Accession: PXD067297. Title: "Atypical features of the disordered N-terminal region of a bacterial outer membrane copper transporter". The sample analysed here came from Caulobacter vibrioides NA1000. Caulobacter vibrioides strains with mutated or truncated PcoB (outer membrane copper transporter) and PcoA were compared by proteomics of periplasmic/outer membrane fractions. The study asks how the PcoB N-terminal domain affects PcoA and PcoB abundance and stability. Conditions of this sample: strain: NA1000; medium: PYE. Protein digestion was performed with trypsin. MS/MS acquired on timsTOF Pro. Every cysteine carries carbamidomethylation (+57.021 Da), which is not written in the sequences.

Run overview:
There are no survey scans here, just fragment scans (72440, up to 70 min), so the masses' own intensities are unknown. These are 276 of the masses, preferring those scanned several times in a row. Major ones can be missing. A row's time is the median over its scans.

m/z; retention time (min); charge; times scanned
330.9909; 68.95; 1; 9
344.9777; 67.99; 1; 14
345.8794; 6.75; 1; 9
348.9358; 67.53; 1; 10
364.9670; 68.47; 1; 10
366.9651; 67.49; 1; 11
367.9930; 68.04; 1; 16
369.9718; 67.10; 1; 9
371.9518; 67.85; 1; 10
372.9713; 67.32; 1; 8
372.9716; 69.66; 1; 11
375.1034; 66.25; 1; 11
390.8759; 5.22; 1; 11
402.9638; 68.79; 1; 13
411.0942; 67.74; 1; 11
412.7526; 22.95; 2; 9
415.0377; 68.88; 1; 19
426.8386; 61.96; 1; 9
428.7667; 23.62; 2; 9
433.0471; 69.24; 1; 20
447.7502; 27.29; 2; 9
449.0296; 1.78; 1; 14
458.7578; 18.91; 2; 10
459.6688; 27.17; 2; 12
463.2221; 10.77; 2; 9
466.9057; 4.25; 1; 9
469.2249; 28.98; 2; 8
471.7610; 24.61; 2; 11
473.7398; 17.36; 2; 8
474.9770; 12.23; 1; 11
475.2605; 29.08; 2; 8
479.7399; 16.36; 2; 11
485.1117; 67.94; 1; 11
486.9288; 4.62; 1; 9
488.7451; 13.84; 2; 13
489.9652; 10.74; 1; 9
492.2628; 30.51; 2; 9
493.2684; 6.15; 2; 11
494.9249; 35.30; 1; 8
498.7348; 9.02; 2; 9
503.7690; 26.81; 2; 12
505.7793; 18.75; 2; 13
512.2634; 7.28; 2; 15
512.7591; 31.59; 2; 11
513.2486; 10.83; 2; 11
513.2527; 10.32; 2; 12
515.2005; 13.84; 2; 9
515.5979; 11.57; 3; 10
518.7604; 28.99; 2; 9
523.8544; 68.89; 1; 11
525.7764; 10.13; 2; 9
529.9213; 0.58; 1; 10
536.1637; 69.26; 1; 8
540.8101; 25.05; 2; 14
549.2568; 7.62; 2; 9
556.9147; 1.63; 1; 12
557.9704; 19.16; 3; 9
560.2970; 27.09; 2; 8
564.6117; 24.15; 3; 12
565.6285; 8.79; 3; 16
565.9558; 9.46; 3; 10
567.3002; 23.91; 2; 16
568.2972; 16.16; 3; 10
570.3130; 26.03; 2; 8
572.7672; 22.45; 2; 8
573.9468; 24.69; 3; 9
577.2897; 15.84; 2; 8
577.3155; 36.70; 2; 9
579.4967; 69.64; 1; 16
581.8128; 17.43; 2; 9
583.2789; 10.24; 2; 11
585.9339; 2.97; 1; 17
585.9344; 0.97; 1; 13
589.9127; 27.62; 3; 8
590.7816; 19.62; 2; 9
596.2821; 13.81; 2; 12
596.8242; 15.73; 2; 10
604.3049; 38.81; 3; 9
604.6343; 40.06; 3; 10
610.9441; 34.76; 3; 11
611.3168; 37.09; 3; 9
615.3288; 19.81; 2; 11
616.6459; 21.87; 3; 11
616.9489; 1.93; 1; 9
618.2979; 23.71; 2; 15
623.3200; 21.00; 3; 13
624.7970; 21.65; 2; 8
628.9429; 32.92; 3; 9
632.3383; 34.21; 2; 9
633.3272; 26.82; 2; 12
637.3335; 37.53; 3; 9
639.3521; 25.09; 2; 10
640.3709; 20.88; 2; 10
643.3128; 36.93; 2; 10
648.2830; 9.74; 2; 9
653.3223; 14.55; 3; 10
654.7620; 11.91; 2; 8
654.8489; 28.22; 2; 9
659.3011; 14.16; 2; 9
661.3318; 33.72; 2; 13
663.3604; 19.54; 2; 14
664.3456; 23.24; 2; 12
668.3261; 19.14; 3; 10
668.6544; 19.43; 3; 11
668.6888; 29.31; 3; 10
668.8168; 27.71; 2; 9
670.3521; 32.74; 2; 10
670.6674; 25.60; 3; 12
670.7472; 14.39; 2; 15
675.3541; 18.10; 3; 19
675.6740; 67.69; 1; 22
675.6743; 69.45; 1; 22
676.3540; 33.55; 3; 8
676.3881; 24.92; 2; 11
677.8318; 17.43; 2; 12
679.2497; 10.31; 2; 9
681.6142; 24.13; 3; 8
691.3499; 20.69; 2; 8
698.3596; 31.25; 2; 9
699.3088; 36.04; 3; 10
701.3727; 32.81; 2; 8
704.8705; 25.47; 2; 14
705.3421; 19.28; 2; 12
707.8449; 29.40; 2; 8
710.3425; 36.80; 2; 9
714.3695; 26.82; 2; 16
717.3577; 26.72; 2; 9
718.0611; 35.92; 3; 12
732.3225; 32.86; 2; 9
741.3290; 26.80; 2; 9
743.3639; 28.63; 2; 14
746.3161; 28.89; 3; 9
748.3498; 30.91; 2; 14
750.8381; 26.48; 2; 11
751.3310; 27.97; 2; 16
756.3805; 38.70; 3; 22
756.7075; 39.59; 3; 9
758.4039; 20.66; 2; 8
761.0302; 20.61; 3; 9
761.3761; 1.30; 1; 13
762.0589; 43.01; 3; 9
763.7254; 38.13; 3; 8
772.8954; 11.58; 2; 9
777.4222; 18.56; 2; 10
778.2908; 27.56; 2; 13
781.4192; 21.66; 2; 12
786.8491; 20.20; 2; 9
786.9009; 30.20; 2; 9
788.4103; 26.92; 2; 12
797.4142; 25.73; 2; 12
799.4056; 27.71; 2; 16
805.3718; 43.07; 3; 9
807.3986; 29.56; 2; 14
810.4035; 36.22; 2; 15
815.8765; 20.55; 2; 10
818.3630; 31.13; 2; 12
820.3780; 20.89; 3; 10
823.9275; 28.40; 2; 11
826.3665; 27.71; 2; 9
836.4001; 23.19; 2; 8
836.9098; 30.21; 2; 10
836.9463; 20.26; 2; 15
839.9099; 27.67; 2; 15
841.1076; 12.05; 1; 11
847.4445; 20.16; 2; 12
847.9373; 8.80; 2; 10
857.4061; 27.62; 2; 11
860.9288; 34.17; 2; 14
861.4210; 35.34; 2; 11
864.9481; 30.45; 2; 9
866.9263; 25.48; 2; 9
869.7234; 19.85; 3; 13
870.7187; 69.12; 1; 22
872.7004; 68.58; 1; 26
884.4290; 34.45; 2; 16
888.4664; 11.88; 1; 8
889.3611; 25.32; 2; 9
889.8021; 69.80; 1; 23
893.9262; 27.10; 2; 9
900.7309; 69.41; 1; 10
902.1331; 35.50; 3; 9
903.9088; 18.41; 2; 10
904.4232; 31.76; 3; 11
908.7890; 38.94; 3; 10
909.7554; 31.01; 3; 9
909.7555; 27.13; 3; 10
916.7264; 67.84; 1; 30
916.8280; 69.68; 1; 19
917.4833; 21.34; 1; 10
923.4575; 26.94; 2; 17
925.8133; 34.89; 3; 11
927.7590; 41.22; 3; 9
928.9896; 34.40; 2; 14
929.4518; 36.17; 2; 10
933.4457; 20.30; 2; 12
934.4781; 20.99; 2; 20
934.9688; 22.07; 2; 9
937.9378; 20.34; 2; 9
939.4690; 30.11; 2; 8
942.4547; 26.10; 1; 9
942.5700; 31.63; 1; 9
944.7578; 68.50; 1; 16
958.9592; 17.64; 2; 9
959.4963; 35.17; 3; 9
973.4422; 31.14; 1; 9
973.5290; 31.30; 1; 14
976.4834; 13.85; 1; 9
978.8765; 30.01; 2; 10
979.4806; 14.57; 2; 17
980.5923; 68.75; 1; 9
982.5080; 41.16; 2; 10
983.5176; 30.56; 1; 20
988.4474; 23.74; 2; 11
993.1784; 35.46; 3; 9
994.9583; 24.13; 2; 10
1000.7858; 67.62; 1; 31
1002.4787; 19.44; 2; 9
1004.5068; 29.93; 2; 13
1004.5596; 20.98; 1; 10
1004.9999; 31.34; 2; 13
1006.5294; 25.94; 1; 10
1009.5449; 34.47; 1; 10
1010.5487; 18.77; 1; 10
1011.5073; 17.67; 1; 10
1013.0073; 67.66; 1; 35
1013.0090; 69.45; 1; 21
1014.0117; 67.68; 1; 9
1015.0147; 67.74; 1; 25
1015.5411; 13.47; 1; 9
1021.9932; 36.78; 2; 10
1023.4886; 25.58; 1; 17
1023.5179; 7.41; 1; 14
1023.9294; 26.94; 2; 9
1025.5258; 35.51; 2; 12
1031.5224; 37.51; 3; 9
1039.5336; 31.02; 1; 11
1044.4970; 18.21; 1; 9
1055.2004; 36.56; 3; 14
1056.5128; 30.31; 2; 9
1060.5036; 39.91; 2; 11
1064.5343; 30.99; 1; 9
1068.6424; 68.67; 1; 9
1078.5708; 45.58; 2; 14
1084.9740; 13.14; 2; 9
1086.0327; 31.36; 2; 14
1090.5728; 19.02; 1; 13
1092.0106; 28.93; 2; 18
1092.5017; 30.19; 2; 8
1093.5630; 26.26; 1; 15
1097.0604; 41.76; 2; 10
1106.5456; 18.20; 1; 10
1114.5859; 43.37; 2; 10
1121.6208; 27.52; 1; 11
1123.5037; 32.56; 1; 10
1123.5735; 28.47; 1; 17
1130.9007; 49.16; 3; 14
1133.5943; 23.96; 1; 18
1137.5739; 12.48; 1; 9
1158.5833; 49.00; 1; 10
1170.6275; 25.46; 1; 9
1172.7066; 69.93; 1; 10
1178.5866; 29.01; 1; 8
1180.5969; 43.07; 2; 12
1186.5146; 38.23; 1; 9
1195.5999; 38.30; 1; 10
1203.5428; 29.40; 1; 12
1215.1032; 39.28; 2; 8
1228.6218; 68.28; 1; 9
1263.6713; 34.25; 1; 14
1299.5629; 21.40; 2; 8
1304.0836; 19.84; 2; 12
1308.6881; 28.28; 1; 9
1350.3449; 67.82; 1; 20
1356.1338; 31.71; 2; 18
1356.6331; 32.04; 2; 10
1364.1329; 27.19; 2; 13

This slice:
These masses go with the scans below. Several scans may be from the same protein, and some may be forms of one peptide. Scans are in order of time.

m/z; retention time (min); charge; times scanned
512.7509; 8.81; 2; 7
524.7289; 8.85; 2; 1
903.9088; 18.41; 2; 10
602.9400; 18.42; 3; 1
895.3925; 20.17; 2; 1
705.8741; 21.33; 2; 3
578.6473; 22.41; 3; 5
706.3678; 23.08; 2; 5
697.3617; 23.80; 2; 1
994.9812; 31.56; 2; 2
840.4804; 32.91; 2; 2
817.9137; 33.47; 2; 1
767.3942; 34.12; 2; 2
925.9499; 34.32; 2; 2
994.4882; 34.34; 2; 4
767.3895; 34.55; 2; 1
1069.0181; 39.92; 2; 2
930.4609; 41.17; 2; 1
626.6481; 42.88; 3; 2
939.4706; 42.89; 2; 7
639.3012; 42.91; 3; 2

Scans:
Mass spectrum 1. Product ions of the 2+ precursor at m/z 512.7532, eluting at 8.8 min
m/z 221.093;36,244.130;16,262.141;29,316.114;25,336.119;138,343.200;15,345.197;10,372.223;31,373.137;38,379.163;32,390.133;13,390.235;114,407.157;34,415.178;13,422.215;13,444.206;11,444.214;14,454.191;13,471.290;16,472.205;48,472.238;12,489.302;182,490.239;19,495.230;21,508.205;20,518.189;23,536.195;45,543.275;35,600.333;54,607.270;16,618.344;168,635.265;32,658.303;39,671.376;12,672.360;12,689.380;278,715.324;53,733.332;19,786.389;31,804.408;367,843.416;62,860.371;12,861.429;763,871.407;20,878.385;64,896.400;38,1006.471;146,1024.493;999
Fragment matches: 262.141: y_2 +DK, 390.235: y_3 +K, 489.302: y_4 +V, 618.344: y_5 +E, 689.380: y_6 +A, 345.197: y_6^2, 804.408: y_7 +D, 861.429: y_8 +G, 221.093: b_2 +YG, 336.119: b_3 +D, 407.157: b_4 +A, 536.195: b_5 +E, 635.265: b_6 +V, 878.385: b_8 +KD, 244.130: y_2-H2O, 372.223: y_3-H2O, 471.290: y_4-H2O, 600.333: y_5-H2O, 671.376: y_6-H2O, 672.360: y_6-NH3, 786.389: y_7-H2O, 843.416: y_8-H2O, 422.215: y_8-H2O^2, 518.189: b_5-H2O, 860.371: b_8-H2O, 379.163: a_4, 508.205: a_5, 607.270: a_6, 1024.493: precursor, 316.114: int DAE, 343.200: int VKD, 373.137: int GDAE, 472.238: int EVKD
Top candidate: YGDAEVKDK - confident, 99%
From: TonB-dependent outer membrane receptor (CCNA_01738, A0A0H3C848)

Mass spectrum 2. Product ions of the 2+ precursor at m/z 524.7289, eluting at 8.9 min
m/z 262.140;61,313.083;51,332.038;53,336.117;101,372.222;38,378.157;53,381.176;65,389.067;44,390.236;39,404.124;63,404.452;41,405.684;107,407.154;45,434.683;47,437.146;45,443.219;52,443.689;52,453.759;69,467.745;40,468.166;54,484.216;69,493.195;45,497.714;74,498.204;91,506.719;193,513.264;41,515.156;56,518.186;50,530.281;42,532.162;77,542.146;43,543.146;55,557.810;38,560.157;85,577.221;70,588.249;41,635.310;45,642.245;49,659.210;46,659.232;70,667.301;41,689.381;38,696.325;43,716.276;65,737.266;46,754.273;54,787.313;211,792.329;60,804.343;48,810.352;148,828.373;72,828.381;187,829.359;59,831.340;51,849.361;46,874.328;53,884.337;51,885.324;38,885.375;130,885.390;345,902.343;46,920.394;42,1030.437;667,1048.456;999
Against scan 1, the neutral mass is about 23.95 Da heavier. Shared peaks include that scan's b_3, b_4, y_2 and y_3. Moved by the same mass: scan 1's b_5 to 560.157, b_6 to 659.232, b_8 to 902.343, y_7 to 828.373, y_8 to 885.390.
Fragment matches: 262.140: y_2 +DK, 390.236: y_3 +K, 828.373: y_7, 885.390: y_8 +G, 336.117: b_3 +YGD, 407.154: b_4 +A, 560.157: b_5 +E[+23.9581], 659.232: b_6 +V, 787.313: b_7 +K, 902.343: b_8 +D, 372.222: y_3-H2O, 696.325: y_6-NH3, 810.352: y_7-H2O, 405.684: y_7-H2O^2, 434.683: y_8-NH3^2, 542.146: b_5-H2O, 884.337: b_8-H2O, 885.324: b_8-NH3, 532.162: a_5, 1048.456: precursor
Top candidate: YGDAEVKDK with an aluminium ion in place of three protons (+23.958 Da); the site is not settled - probable, 90%
From: TonB-dependent outer membrane receptor (CCNA_01738, A0A0H3C848)

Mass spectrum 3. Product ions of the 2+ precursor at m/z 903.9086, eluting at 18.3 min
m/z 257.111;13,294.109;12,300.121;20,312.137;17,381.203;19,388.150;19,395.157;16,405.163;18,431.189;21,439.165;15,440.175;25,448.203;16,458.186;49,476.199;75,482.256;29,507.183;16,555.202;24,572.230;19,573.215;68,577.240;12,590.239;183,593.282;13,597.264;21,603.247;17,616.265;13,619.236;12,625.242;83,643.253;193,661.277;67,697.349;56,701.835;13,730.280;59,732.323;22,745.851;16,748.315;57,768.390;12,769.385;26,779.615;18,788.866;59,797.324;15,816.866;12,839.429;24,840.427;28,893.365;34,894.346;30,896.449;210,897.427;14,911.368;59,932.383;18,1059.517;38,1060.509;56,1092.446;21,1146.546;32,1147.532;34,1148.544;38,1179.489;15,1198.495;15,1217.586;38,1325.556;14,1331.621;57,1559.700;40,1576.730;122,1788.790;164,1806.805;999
Fragment matches: 482.256: y_4, 697.349: y_6 +SQ, 768.390: y_7 +A, 839.429: y_8 +A, 896.449: y_9 +G, 1059.517: y_10 +Y, 1146.546: y_11 +S, 1217.586: y_12 +A, 1331.621: y_13 +N, 701.835: y_14^2 +A, 1576.730: y_16 +SS, 788.866: y_16^2, 405.163: b_4, 476.199: b_5 +A, 590.239: b_6 +N, 661.277: b_7 +A, 748.315: b_8 +S, 911.368: b_9 +Y, 1325.556: b_14, 593.282: y_5-NH3, 1559.700: y_16-NH3, 300.121: b_3-H2O, 458.186: b_5-H2O, 572.230: b_6-H2O, 573.215: b_6-NH3, 893.365: b_9-H2O, 894.346: b_9-NH3, 1092.446: b_12-H2O, 1179.489: b_13-H2O, 448.203: a_5, 1806.805: precursor
Top candidate: TESSANASYGAASQTSFK - confident, 99%
From: TonB-dependent outer membrane receptor (CCNA_01738, A0A0H3C848)

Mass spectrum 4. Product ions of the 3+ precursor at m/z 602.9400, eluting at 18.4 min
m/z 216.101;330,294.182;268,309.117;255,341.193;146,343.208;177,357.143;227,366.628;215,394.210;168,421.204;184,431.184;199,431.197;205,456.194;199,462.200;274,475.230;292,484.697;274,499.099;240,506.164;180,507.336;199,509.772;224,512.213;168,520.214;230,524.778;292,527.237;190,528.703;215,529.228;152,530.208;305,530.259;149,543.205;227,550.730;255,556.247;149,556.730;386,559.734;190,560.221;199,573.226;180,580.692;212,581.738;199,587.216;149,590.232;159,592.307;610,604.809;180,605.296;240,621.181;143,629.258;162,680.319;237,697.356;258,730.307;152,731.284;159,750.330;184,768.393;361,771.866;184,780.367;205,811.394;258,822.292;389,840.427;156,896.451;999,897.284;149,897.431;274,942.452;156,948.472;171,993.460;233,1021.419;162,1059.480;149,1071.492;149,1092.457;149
Same neutral mass as scan 3, at another charge and at about the same time. The peaks in common include scan 3's y_6, y_7 and y_9.
Fragment matches: 294.182: y_2 +FK, 697.356: y_6, 768.393: y_7 +A, 896.451: y_9 +GA, 530.259: y_10^2 +Y, 592.307: y_5-H2O, 680.319: y_6-NH3, 780.367: y_16-NH3^2, 573.226: b_6-NH3, 730.307: b_8-H2O, 731.284: b_8-NH3, 1021.419: b_11-H2O, 1092.457: b_12-H2O
Top candidate: TESSANASYGAASQTSFK - probable, 90%
From: TonB-dependent outer membrane receptor (CCNA_01738, A0A0H3C848)

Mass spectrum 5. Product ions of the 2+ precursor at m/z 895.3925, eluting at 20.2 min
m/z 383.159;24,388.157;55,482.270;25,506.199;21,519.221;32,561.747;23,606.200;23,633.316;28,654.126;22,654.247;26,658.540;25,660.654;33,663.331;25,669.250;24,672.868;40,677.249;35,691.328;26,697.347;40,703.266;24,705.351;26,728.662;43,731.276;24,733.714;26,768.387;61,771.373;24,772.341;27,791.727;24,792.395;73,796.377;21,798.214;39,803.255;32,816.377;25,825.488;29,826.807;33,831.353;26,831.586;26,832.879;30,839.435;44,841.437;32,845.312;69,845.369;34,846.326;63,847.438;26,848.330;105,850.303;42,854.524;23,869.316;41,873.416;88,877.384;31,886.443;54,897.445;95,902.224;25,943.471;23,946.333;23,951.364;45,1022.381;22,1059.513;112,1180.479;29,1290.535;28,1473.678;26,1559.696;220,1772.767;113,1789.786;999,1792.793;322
Fragment matches: 482.270: y_4, 697.347: y_6 +SQ, 768.387: y_7 +A, 839.435: y_8 +A, 1059.513: y_10 +YG, 1559.696: y_16, 731.276: b_8, 951.364: b_10 +YG, 1180.479: b_13 +AAS, 1290.535: b_14-H2O, 1789.786: precursor
Top candidate: TESSAN[-17.0265]ASYGAASQTSFK - unlikely, 35%
From: TonB-dependent outer membrane receptor (CCNA_01738, A0A0H3C848), if the peptide is right

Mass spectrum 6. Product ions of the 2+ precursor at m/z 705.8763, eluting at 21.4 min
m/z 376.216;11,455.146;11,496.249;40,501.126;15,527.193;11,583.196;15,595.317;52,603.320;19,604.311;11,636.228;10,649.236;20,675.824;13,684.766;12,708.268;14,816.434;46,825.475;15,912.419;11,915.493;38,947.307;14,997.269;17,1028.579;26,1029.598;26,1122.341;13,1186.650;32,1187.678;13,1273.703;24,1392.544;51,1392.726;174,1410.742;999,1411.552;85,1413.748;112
Fragment matches: 603.320: y_6, 816.434: y_8 +NV, 915.493: y_9 +V, 1028.579: y_10 +L, 1186.650: y_12 +SA, 496.249: b_5, 595.317: b_6 +V, 1410.742: precursor
Top candidate: HSSALVNVNGSIGR - probable, 90%
From: TonB-dependent outer membrane receptor (CCNA_01738, A0A0H3C848)

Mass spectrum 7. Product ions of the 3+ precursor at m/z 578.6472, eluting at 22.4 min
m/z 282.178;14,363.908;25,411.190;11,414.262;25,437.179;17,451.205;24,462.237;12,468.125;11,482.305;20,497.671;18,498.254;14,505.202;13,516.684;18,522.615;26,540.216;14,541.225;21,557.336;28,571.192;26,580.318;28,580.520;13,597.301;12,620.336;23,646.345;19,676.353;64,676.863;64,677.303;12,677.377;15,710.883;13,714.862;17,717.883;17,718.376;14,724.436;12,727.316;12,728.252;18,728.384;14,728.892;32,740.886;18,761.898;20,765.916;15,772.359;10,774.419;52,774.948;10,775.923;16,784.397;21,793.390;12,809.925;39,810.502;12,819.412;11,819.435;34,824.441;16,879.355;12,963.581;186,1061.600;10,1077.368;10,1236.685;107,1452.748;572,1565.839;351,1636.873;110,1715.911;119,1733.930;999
Fragment matches: 557.336: y_5, 963.581: y_8 +HIR, 1236.685: y_11 +GTD, 676.353: y_12^2 +D, 1452.748: y_13 +T, 1565.839: y_14 +I, 522.615: y_14^3, 1636.873: y_15 +A, 282.178: b_3 +PAI, 498.254: b_5 +TD, 1061.600: y_9-NH3, 717.883: y_13-H2O^2, 718.376: y_13-NH3^2, 774.419: y_14-H2O^2, 809.925: y_15-H2O^2, 714.862: b_14-H2O^2, 1733.930: precursor
Top candidate: PAITDGTDHIRPATLR - probable, 90%
From: TonB-dependent outer membrane receptor (CCNA_01738, A0A0H3C848)

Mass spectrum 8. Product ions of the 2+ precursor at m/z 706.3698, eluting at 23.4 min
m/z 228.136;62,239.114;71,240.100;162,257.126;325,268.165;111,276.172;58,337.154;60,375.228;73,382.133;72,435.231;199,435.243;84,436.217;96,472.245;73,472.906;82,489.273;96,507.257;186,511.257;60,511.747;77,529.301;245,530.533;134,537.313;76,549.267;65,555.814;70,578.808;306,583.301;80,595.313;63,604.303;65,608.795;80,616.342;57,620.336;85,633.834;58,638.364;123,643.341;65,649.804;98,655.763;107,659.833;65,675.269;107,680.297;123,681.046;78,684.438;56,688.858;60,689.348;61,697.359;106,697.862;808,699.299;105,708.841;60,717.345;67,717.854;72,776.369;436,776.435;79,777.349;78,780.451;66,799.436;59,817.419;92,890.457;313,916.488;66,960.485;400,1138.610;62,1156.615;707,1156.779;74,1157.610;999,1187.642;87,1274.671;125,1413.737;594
Compared with scan 6, the neutral mass is about 0.99 Da heavier. Recurring here: scan 6's b_6. Shifted by that mass: that scan's y_6 to 604.303, y_8 to 817.419, y_9 to 916.488, y_12 to 1187.642.
Fragment matches: 489.273: y_5, 604.303: y_6 +N[+0.9840], 817.419: y_8 +NV, 916.488: y_9 +V, 1187.642: y_12 +SAL, 1274.671: y_13 +S, 595.313: b_6, 472.245: y_5-NH3, 697.359: precursor-H2O^2, 697.862: precursor-NH3^2
Top candidate: HSSALVNVN[+0.9840]GSIGR - possible, 60%
From: TonB-dependent outer membrane receptor (CCNA_01738, A0A0H3C848), if the peptide is right

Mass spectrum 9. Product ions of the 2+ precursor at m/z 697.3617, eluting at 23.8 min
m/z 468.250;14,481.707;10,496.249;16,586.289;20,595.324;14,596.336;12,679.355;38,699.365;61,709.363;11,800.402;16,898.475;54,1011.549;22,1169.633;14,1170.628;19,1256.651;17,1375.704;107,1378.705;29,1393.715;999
Fragment matches: 586.289: y_6, 898.475: y_9 +VNV, 1011.549: y_10 +L, 1169.633: y_12 +SA, 1256.651: y_13 +S, 496.249: b_5, 595.324: b_6 +V, 709.363: b_7 +N, 1393.715: precursor, 1170.628: y_12 M+1
Top candidate: HSSALVNVN[-17.0265]GSIGR - unlikely, 35%
From: TonB-dependent outer membrane receptor (CCNA_01738, A0A0H3C848), if the peptide is right

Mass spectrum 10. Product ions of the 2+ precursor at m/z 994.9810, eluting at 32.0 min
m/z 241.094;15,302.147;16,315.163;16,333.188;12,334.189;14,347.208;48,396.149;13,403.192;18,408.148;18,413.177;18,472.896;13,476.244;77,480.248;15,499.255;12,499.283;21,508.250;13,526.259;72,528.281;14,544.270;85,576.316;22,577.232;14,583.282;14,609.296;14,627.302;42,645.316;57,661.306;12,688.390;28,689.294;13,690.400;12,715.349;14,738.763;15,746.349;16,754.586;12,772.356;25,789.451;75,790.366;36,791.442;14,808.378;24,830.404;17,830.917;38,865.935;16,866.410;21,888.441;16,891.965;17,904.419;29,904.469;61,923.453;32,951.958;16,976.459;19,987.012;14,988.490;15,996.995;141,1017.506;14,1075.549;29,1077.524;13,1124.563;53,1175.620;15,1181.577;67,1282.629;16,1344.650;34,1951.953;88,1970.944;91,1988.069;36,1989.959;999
Fragment matches: 347.208: y_3 +TAR, 476.244: y_4 +E, 688.390: y_6 +LV, 789.451: y_7 +T, 904.469: y_8 +N[+0.9840], 1124.563: y_10 +GY, 1181.577: y_11 +G, 1344.650: y_12 +Y, 830.404: y_15^2 +TIT, 865.935: y_16^2 +A, 544.270: b_7, 645.316: b_8 +T, 808.378: b_9 +Y, 241.094: b_4-H2O, 413.177: b_6-H2O, 526.259: b_7-H2O, 627.302: b_8-H2O, 790.366: b_9-H2O, 904.419: b_11-H2O
Top candidate: SGGGATITYGGYN[+0.9840]TLVETAR - confident, 99%
From: TonB-dependent outer membrane receptor (CCNA_01738, A0A0H3C848)

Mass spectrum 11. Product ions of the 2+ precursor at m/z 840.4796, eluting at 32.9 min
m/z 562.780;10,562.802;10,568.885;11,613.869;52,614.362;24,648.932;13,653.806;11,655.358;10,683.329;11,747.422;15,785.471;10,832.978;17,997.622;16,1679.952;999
Fragment matches: 785.471: y_7, 997.622: y_9 +LV, 613.869: y_11^2 +QT, 683.329: b_7, 655.358: y_6-NH3, 1679.952: precursor
Top candidate: GLAPDQTLVLVNGARR - possible, 60%
From: TonB-dependent outer membrane receptor (CCNA_01738, A0A0H3C848), if the peptide is right

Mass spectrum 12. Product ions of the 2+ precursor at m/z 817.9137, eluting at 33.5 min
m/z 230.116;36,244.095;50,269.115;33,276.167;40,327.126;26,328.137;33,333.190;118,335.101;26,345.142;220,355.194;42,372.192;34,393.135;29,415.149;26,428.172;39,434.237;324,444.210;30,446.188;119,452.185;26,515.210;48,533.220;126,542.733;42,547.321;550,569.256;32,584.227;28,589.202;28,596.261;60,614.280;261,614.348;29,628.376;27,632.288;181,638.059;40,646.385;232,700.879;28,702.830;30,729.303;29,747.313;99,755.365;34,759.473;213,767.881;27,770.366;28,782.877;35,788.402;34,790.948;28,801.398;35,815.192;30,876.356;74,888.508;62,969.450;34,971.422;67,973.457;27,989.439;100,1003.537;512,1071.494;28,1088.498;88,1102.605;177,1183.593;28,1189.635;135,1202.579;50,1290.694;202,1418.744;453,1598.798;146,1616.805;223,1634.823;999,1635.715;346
Fragment matches: 276.167: y_2 +TR, 333.190: y_3 +G, 434.237: y_4 +T, 547.321: y_5 +I, 646.385: y_6 +V, 759.473: y_7 +L, 888.508: y_8 +E, 1003.537: y_9 +D, 1102.605: y_10 +V, 1189.635: y_11 +S, 1290.694: y_12 +T, 1418.744: y_13 +Q, 345.142: b_3 +TDQ, 446.188: b_4 +T, 533.220: b_5 +S, 632.288: b_6 +V, 747.313: b_7 +D, 876.356: b_8 +E, 989.439: b_9 +L, 1088.498: b_10 +V, 628.376: y_6-H2O, 700.879: y_13-H2O^2, 327.126: b_3-H2O, 428.172: b_4-H2O, 515.210: b_5-H2O, 614.280: b_6-H2O, 729.303: b_7-H2O, 971.422: b_9-H2O, 1071.494: b_10-NH3, 1183.593: b_11-H2O, 1634.823: precursor
Top candidate: TDQTSVDELVITGTR - confident, 99%
From: TonB-dependent outer membrane receptor (CCNA_01738, A0A0H3C848)

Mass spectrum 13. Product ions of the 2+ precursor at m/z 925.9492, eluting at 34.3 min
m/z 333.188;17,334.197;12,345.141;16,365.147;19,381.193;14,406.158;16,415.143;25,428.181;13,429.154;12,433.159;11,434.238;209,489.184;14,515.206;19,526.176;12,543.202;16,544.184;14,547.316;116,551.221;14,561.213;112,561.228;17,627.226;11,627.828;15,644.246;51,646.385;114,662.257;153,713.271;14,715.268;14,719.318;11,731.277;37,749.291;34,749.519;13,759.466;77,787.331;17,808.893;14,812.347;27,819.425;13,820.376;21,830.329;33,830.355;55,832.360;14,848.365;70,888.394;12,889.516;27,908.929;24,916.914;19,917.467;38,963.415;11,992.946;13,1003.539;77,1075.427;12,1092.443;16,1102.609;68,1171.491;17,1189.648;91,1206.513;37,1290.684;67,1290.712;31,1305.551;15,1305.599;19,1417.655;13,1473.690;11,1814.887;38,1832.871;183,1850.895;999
Compared with scan 12, this peptide measures about 216.07 Da heavier. The peaks in common include that scan's y_4, y_5, y_6, y_7, y_9, y_10, y_11 and y_12. Moved by the same mass: scan 12's b_3 to 561.213 (b_5 here), b_4 to 662.257 (b_6 here), b_5 to 749.291 (b_7 here), b_6 to 848.365 (b_8 here), b_8 to 1092.443 (b_10 here).
Fragment matches: 333.188: y_3 +GTR, 434.238: y_4 +T, 547.316: y_5 +I, 646.385: y_6 +V, 759.466: y_7 +L, 1003.539: y_9 +DE, 1102.609: y_10 +V, 1189.648: y_11 +S, 1290.684: y_12 +T, 433.159: b_4, 561.213: b_5 +Q, 662.257: b_6 +T, 749.291: b_7 +S, 848.365: b_8 +V, 1092.443: b_10 +DE, 1417.655: b_13 +LVI, 415.143: b_4-H2O, 543.202: b_5-H2O, 544.184: b_5-NH3, 644.246: b_6-H2O, 731.277: b_7-H2O, 830.355: b_8-H2O, 1075.427: b_10-NH3, 1850.895: precursor, 345.141: int TDQ
Top candidate: TDTDQTSVDELVITGTR - confident, 99%
From: TonB-dependent outer membrane receptor (CCNA_01738, A0A0H3C848)

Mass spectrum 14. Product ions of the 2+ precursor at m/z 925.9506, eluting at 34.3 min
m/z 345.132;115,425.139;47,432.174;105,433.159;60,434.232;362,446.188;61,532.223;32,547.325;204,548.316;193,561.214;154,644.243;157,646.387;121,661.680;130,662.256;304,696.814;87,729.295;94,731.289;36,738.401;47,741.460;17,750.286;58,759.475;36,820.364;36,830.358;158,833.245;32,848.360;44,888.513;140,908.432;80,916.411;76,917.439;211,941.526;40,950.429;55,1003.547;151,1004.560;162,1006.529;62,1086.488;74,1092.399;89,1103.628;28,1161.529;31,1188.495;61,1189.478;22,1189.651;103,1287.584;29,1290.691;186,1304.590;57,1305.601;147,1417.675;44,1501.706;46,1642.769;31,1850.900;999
Same precursor as scan 13 and at about the same time. Recurring here: scan 13's b_13, y_4, y_5, y_6, y_7, y_9, y_11 and y_12.
Fragment matches: 434.232: y_4, 547.325: y_5 +I, 646.387: y_6 +V, 759.475: y_7 +L, 888.513: y_8 +E, 1003.547: y_9 +D, 1189.651: y_11 +SV, 1290.691: y_12 +T, 433.159: b_4, 561.214: b_5 +Q, 662.256: b_6 +T, 848.360: b_8 +SV, 1304.590: b_12, 1417.675: b_13 +I, 741.460: y_7-H2O, 644.243: b_6-H2O, 731.289: b_7-H2O, 830.358: b_8-H2O, 1188.495: b_11-NH3, 1501.706: b_14-NH3, 917.439: precursor-NH3^2, 1850.900: precursor, 432.174: int DQTS, 446.188: int TDQT
Top candidate: TDTDQTSVDELVITGTR - confident, 99%
From: TonB-dependent outer membrane receptor (CCNA_01738, A0A0H3C848)

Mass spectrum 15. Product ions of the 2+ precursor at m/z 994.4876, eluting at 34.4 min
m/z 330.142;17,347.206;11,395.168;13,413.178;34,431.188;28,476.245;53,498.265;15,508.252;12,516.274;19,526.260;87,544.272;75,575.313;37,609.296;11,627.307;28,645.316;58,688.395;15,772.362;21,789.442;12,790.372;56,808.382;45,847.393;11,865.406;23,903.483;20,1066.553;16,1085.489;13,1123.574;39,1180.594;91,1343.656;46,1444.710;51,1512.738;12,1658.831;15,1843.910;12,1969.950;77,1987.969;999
Relative to scan 10, this peptide measures about 0.99 Da lighter. Recurring here: scan 10's b_7, b_8, b_9, y_3, y_4, y_6 and y_7. Moved by the same mass: scan 10's y_8 to 903.483, y_10 to 1123.574, y_11 to 1180.594, y_12 to 1343.656.
Fragment matches: 347.206: y_3 +TAR, 476.245: y_4 +E, 575.313: y_5 +V, 688.395: y_6 +L, 789.442: y_7 +T, 903.483: y_8 +N, 1066.553: y_9 +Y, 1123.574: y_10 +G, 1180.594: y_11 +G, 1343.656: y_12 +Y, 1444.710: y_13 +T, 1658.831: y_15 +TI, 1843.910: y_18 +GGA, 330.142: b_5, 431.188: b_6 +T, 544.272: b_7 +I, 645.316: b_8 +T, 808.382: b_9 +Y, 865.406: b_10 +G, 1085.489: b_12 +GY, 1512.738: b_16, 413.178: b_6-H2O, 526.260: b_7-H2O, 627.307: b_8-H2O, 790.372: b_9-H2O, 847.393: b_10-H2O, 516.274: a_7, 1987.969: precursor
Top candidate: SGGGATITYGGYNTLVETAR - confident, 99%
From: TonB-dependent outer membrane receptor (CCNA_01738, A0A0H3C848)

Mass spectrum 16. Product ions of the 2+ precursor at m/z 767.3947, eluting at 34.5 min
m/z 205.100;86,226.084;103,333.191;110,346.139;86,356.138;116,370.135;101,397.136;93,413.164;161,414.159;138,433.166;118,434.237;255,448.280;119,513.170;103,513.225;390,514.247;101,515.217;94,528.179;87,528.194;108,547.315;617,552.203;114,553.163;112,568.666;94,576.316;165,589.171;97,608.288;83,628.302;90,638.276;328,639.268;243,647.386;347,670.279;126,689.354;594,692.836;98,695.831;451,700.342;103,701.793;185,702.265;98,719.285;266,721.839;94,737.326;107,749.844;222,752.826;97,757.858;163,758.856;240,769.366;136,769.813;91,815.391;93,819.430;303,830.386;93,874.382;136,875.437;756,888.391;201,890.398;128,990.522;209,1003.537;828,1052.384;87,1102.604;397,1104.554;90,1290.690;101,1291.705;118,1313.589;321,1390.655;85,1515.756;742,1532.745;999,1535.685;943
Against scan 12, the neutral mass is about 101.04 Da lighter. Recurring here: that scan's y_3, y_4, y_5, y_9, y_10 and y_12. Shifted by that mass: scan 12's b_9 to 888.391 (b_8 here).
Fragment matches: 333.191: y_3 +GTR, 434.237: y_4 +T, 547.315: y_5 +I, 1003.537: y_9, 1102.604: y_10 +V, 1290.690: y_12 +TS, 888.391: b_8, 226.084: b_2-H2O, 414.159: b_4-H2O, 513.225: b_5-H2O
Top candidate: DQTSVDELVITGTR - confident, 99%
From: TonB-dependent outer membrane receptor (CCNA_01738, A0A0H3C848)

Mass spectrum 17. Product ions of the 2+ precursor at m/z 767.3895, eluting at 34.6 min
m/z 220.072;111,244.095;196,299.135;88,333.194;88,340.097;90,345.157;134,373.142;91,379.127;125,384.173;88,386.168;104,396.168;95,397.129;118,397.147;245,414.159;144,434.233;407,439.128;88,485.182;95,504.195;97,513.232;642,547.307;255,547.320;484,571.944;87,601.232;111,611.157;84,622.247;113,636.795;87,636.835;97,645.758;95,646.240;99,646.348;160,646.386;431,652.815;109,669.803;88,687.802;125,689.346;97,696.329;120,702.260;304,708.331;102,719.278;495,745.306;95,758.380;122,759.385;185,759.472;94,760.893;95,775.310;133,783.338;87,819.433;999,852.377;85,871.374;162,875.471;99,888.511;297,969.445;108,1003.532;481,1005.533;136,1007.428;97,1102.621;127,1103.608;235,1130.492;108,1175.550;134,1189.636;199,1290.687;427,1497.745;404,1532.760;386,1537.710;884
Same precursor as scan 16 and at about the same time. The peaks in common include that scan's y_3, y_4, y_5, y_9, y_10 and y_12.
Fragment matches: 333.194: y_3 +GTR, 434.233: y_4 +T, 547.320: y_5 +I, 646.386: y_6 +V, 759.472: y_7 +L, 888.511: y_8 +E, 1003.532: y_9 +D, 1102.621: y_10 +V, 1189.636: y_11 +S, 1290.687: y_12 +T, 244.095: b_2 +DQ, 775.310: b_7, 636.835: y_12-H2O^2, 414.159: b_4-H2O, 513.232: b_5-H2O, 871.374: b_8-NH3, 969.445: b_9-H2O, 758.380: precursor-H2O^2
Top candidate: DQTSVDELVITGTR - confident, 99%
From: TonB-dependent outer membrane receptor (CCNA_01738, A0A0H3C848)

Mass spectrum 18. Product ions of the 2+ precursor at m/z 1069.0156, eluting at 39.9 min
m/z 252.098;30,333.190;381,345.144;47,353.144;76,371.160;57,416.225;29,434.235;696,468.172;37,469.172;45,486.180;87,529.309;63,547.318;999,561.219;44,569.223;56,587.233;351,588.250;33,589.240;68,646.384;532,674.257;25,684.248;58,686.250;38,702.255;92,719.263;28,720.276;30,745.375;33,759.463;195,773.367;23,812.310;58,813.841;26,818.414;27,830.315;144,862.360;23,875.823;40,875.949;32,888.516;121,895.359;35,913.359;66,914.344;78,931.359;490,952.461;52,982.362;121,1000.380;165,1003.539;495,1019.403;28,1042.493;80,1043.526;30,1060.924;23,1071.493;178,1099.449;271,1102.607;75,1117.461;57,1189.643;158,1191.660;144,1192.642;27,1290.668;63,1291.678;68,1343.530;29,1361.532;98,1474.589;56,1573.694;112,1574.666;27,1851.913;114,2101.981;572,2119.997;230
Against scan 14, this peptide measures about 286.13 Da heavier. Shared peaks include scan 14's y_4, y_5, y_6, y_7, y_8, y_9, y_11 and y_12.
Fragment matches: 333.190: y_3 +GTR, 434.235: y_4 +T, 547.318: y_5 +I, 646.384: y_6 +V, 759.463: y_7 +L, 888.516: y_8 +E, 1003.539: y_9 +D, 1102.607: y_10 +V, 1189.643: y_11 +S, 1290.668: y_12 +T, 416.225: y_4-H2O, 529.309: y_5-H2O, 952.461: y_18-H2O^2, 371.160: b_4-NH3, 486.180: b_5-NH3, 587.233: b_6-NH3, 702.255: b_7-NH3, 830.315: b_8-NH3, 931.359: b_9-NH3, 1117.461: b_11-NH3, 1361.532: b_13-NH3, 1474.589: b_14-NH3, 1573.694: b_15-NH3, 1291.678: y_12 M+1
Top candidate: QSATDTDQTSVDELVITGTR - confident, 99%
From: TonB-dependent outer membrane receptor (CCNA_01738, A0A0H3C848)

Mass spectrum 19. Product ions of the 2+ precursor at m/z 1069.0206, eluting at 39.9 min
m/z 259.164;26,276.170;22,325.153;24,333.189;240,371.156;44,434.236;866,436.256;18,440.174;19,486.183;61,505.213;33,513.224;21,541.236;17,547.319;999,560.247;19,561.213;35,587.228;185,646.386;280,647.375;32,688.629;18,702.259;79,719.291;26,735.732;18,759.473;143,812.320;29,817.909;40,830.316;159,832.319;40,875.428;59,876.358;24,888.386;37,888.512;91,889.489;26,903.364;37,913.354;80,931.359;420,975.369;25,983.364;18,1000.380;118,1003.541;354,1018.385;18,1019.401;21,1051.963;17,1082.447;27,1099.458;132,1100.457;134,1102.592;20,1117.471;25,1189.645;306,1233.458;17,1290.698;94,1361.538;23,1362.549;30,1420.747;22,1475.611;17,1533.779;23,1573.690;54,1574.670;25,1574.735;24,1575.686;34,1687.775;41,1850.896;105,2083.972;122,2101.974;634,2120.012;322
The same precursor as scan 18 and at about the same time. Recurring here: scan 18's y_3, y_4, y_5, y_6, y_7, y_8, y_9 and y_11.
Fragment matches: 276.170: y_2 +TR, 333.189: y_3 +G, 434.236: y_4 +T, 547.319: y_5 +I, 646.386: y_6 +V, 759.473: y_7 +L, 888.512: y_8 +E, 1003.541: y_9 +D, 1189.645: y_11 +SV, 1290.698: y_12 +T, 1533.779: y_14 +DQ, 817.909: y_15^2 +T, 875.428: y_16^2 +D, 1850.896: y_17 +T, 719.291: b_7, 371.156: b_4-NH3, 486.183: b_5-NH3, 587.228: b_6-NH3, 702.259: b_7-NH3, 830.316: b_8-NH3, 931.359: b_9-NH3, 1018.385: b_10-NH3, 1117.471: b_11-NH3, 1361.538: b_13-NH3, 1573.690: b_15-NH3, 1362.549: b_13-NH3 M+1
Top candidate: QSATDTDQTSVDELVITGTR - confident, 99%
From: TonB-dependent outer membrane receptor (CCNA_01738, A0A0H3C848)

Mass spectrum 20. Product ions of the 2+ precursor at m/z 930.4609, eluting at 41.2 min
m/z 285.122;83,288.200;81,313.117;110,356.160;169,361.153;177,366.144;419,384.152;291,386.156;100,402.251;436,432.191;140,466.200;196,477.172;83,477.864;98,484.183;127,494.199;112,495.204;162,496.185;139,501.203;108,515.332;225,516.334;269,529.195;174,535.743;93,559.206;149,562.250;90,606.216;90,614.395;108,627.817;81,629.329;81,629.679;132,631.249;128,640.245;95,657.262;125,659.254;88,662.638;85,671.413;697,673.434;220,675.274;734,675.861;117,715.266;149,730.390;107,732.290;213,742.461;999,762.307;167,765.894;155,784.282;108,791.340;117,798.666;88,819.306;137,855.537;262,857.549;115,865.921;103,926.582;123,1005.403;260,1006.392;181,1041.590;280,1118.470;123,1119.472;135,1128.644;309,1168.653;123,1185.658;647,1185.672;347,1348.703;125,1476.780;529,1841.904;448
Fragment matches: 288.200: y_2 +LR, 402.251: y_3 +N, 515.332: y_4 +I, 614.395: y_5 +V, 671.413: y_6 +G, 742.461: y_7 +A, 855.537: y_8 +I, 926.582: y_9 +A, 1041.590: y_10 +D, 1128.644: y_11 +S, 1185.658: y_12 +G, 1348.703: y_13 +Y, 1476.780: y_14 +Q, 313.117: b_4, 384.152: b_5 +A, 675.274: b_7 +QY, 732.290: b_8 +G, 1005.403: b_11 +SDA, 1118.470: b_12 +I, 1168.653: y_12-NH3, 730.390: y_14-NH3^2, 765.894: y_15-NH3^2, 366.144: b_5-H2O, 494.199: b_6-H2O, 657.262: b_7-H2O, 715.266: b_8-NH3, 1119.472: b_12 M+1
Top candidate: D[-18.0106]GASAQYGSDAIAGVINLR - possible, 50%; DGAS[-18.0106]AQYGSDAIAGVINLR - unlikely, 35%
From: TonB-dependent outer membrane receptor (CCNA_01738, A0A0H3C848)

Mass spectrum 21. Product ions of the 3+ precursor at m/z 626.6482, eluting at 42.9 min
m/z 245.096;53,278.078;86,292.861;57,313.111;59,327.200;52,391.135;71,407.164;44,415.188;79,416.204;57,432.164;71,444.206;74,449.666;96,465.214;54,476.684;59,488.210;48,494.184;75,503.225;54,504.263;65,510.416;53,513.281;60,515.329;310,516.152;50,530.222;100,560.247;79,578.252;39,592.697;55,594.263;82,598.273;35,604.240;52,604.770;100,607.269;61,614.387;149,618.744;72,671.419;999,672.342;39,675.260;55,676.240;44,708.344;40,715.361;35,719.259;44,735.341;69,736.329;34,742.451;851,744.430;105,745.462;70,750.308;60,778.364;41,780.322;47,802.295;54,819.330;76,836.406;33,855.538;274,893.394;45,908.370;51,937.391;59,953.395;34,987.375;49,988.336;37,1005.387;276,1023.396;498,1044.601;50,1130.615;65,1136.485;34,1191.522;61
Fragment matches: 515.329: y_4, 614.387: y_5 +V, 671.419: y_6 +G, 742.451: y_7 +A, 855.538: y_8 +I, 530.222: b_6, 750.308: b_8 +YG, 1023.396: b_11 +SDA, 1136.485: b_12 +I, 313.111: b_4-H2O, 675.260: b_7-H2O, 819.330: b_9-H2O, 1005.387: b_11-H2O, 327.200: int VIN
Top candidate: DGASAQYGSDAIAGVINLR - probable, 90%
From: TonB-dependent outer membrane receptor (CCNA_01738, A0A0H3C848)

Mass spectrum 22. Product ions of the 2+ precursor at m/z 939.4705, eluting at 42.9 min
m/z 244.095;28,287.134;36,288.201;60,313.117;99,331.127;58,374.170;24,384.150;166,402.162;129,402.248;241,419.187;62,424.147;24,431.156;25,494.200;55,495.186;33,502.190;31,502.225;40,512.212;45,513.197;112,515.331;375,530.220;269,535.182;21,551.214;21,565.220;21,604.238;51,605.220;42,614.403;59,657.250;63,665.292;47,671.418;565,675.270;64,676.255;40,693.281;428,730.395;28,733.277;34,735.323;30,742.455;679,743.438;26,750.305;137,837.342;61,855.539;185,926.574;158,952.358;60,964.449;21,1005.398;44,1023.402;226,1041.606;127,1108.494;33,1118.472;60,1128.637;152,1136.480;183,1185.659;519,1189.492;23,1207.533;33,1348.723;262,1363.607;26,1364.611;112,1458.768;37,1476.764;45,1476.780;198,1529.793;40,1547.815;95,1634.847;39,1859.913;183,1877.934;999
Same neutral mass as scan 21, in a different charge state and at about the same time. Recurring here: that scan's b_6, b_8, b_11, b_12, y_4, y_6, y_7 and y_8.
Fragment matches: 288.201: y_2 +LR, 402.248: y_3 +N, 515.331: y_4 +I, 614.403: y_5 +V, 671.418: y_6 +G, 742.455: y_7 +A, 855.539: y_8 +I, 926.574: y_9 +A, 1041.606: y_10 +D, 1128.637: y_11 +S, 1185.659: y_12 +G, 1348.723: y_13 +Y, 1476.780: y_14 +Q, 1547.815: y_15 +A, 1634.847: y_16 +S, 244.095: b_3 +DGA, 331.127: b_4 +S, 402.162: b_5 +A, 530.220: b_6 +Q, 693.281: b_7 +Y, 750.305: b_8 +G, 837.342: b_9 +S, 952.358: b_10 +D, 1023.402: b_11 +A, 1136.480: b_12 +I, 1207.533: b_13 +A, 1363.607: b_15 +GV, 1458.768: y_14-H2O, 1529.793: y_15-H2O, 313.117: b_4-H2O, 384.150: b_5-H2O, 512.212: b_6-H2O, 513.197: b_6-NH3, 675.270: b_7-H2O, 676.255: b_7-NH3, 733.277: b_8-NH3, 1005.398: b_11-H2O, 1118.472: b_12-H2O, 374.170: a_5, 502.225: a_6, 665.292: a_7, 1108.494: a_12, 1877.934: precursor, 287.134: int SAQ
Top candidate: DGASAQYGSDAIAGVINLR - confident, 99%
From: TonB-dependent outer membrane receptor (CCNA_01738, A0A0H3C848)

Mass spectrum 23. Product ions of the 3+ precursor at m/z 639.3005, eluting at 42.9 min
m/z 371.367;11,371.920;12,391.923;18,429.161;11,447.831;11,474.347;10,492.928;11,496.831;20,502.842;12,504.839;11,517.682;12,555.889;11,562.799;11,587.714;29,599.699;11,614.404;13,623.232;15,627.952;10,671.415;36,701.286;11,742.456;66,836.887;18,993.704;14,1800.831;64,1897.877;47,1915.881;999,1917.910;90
Fragment matches: 614.404: y_5, 671.415: y_6 +G, 742.456: y_7 +A, 836.887: y_16^2, 1800.831: y_18 +GA
Top candidate: DGASAQYGSDAIAGVINLR plus a calcium ion in place of two protons (+37.947 Da), site not determined - possible, 40%
From: TonB-dependent outer membrane receptor (CCNA_01738, A0A0H3C848), if the peptide is right

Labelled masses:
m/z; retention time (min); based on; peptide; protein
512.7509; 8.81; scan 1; YGDAEVKDK; TonB-dependent outer membrane receptor (A0A0H3C848)
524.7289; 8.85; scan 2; YGDAEVKDK with an aluminium ion in place of three protons (+23.958 Da); the site is not settled; TonB-dependent outer membrane receptor (A0A0H3C848)
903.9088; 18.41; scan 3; TESSANASYGAASQTSFK; TonB-dependent outer membrane receptor (A0A0H3C848)
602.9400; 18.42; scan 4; TESSANASYGAASQTSFK; TonB-dependent outer membrane receptor (A0A0H3C848)
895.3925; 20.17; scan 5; TESSAN[-17.0265]ASYGAASQTSFK (only a guess); TonB-dependent outer membrane receptor (A0A0H3C848), if the peptide is right
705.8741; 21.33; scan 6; HSSALVNVNGSIGR; TonB-dependent outer membrane receptor (A0A0H3C848)
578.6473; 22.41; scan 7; PAITDGTDHIRPATLR; TonB-dependent outer membrane receptor (A0A0H3C848)
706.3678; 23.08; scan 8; HSSALVNVN[+0.9840]GSIGR (uncertain); TonB-dependent outer membrane receptor (A0A0H3C848), if the peptide is right
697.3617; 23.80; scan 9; HSSALVNVN[-17.0265]GSIGR (only a guess); TonB-dependent outer membrane receptor (A0A0H3C848), if the peptide is right
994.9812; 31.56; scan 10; SGGGATITYGGYN[+0.9840]TLVETAR; TonB-dependent outer membrane receptor (A0A0H3C848)
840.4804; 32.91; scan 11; GLAPDQTLVLVNGARR (uncertain); TonB-dependent outer membrane receptor (A0A0H3C848), if the peptide is right
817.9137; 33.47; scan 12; TDQTSVDELVITGTR; TonB-dependent outer membrane receptor (A0A0H3C848)
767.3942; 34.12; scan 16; DQTSVDELVITGTR; TonB-dependent outer membrane receptor (A0A0H3C848)
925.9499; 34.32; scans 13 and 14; TDTDQTSVDELVITGTR; TonB-dependent outer membrane receptor (A0A0H3C848)
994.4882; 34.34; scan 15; SGGGATITYGGYNTLVETAR; TonB-dependent outer membrane receptor (A0A0H3C848)
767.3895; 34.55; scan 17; DQTSVDELVITGTR; TonB-dependent outer membrane receptor (A0A0H3C848)
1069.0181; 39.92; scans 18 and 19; QSATDTDQTSVDELVITGTR; TonB-dependent outer membrane receptor (A0A0H3C848)
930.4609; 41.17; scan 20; D[-18.0106]GASAQYGSDAIAGVINLR (site uncertain); TonB-dependent outer membrane receptor (A0A0H3C848)
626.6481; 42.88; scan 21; DGASAQYGSDAIAGVINLR; TonB-dependent outer membrane receptor (A0A0H3C848)
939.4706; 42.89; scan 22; DGASAQYGSDAIAGVINLR; TonB-dependent outer membrane receptor (A0A0H3C848)
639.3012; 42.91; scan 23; DGASAQYGSDAIAGVINLR and a calcium ion in place of two protons (+37.947 Da), position not fixed by the fragments (only a guess); TonB-dependent outer membrane receptor (A0A0H3C848), if the peptide is right

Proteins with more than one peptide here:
- Scans 1, 2, 3, 4, 6, 7, 10, 12, 13, 14, 15, 16, 17, 18, 19, 20, 21 and 22: 10 peptides of TonB-dependent outer membrane receptor (CCNA_01738, A0A0H3C848). These scans cover residues 23-42, 87-102, 119-132, 155-173, 179-198, 257-265 and 358-375 of its 809 residues. Scans 5, 8, 9, 11 and 23 may belong here too.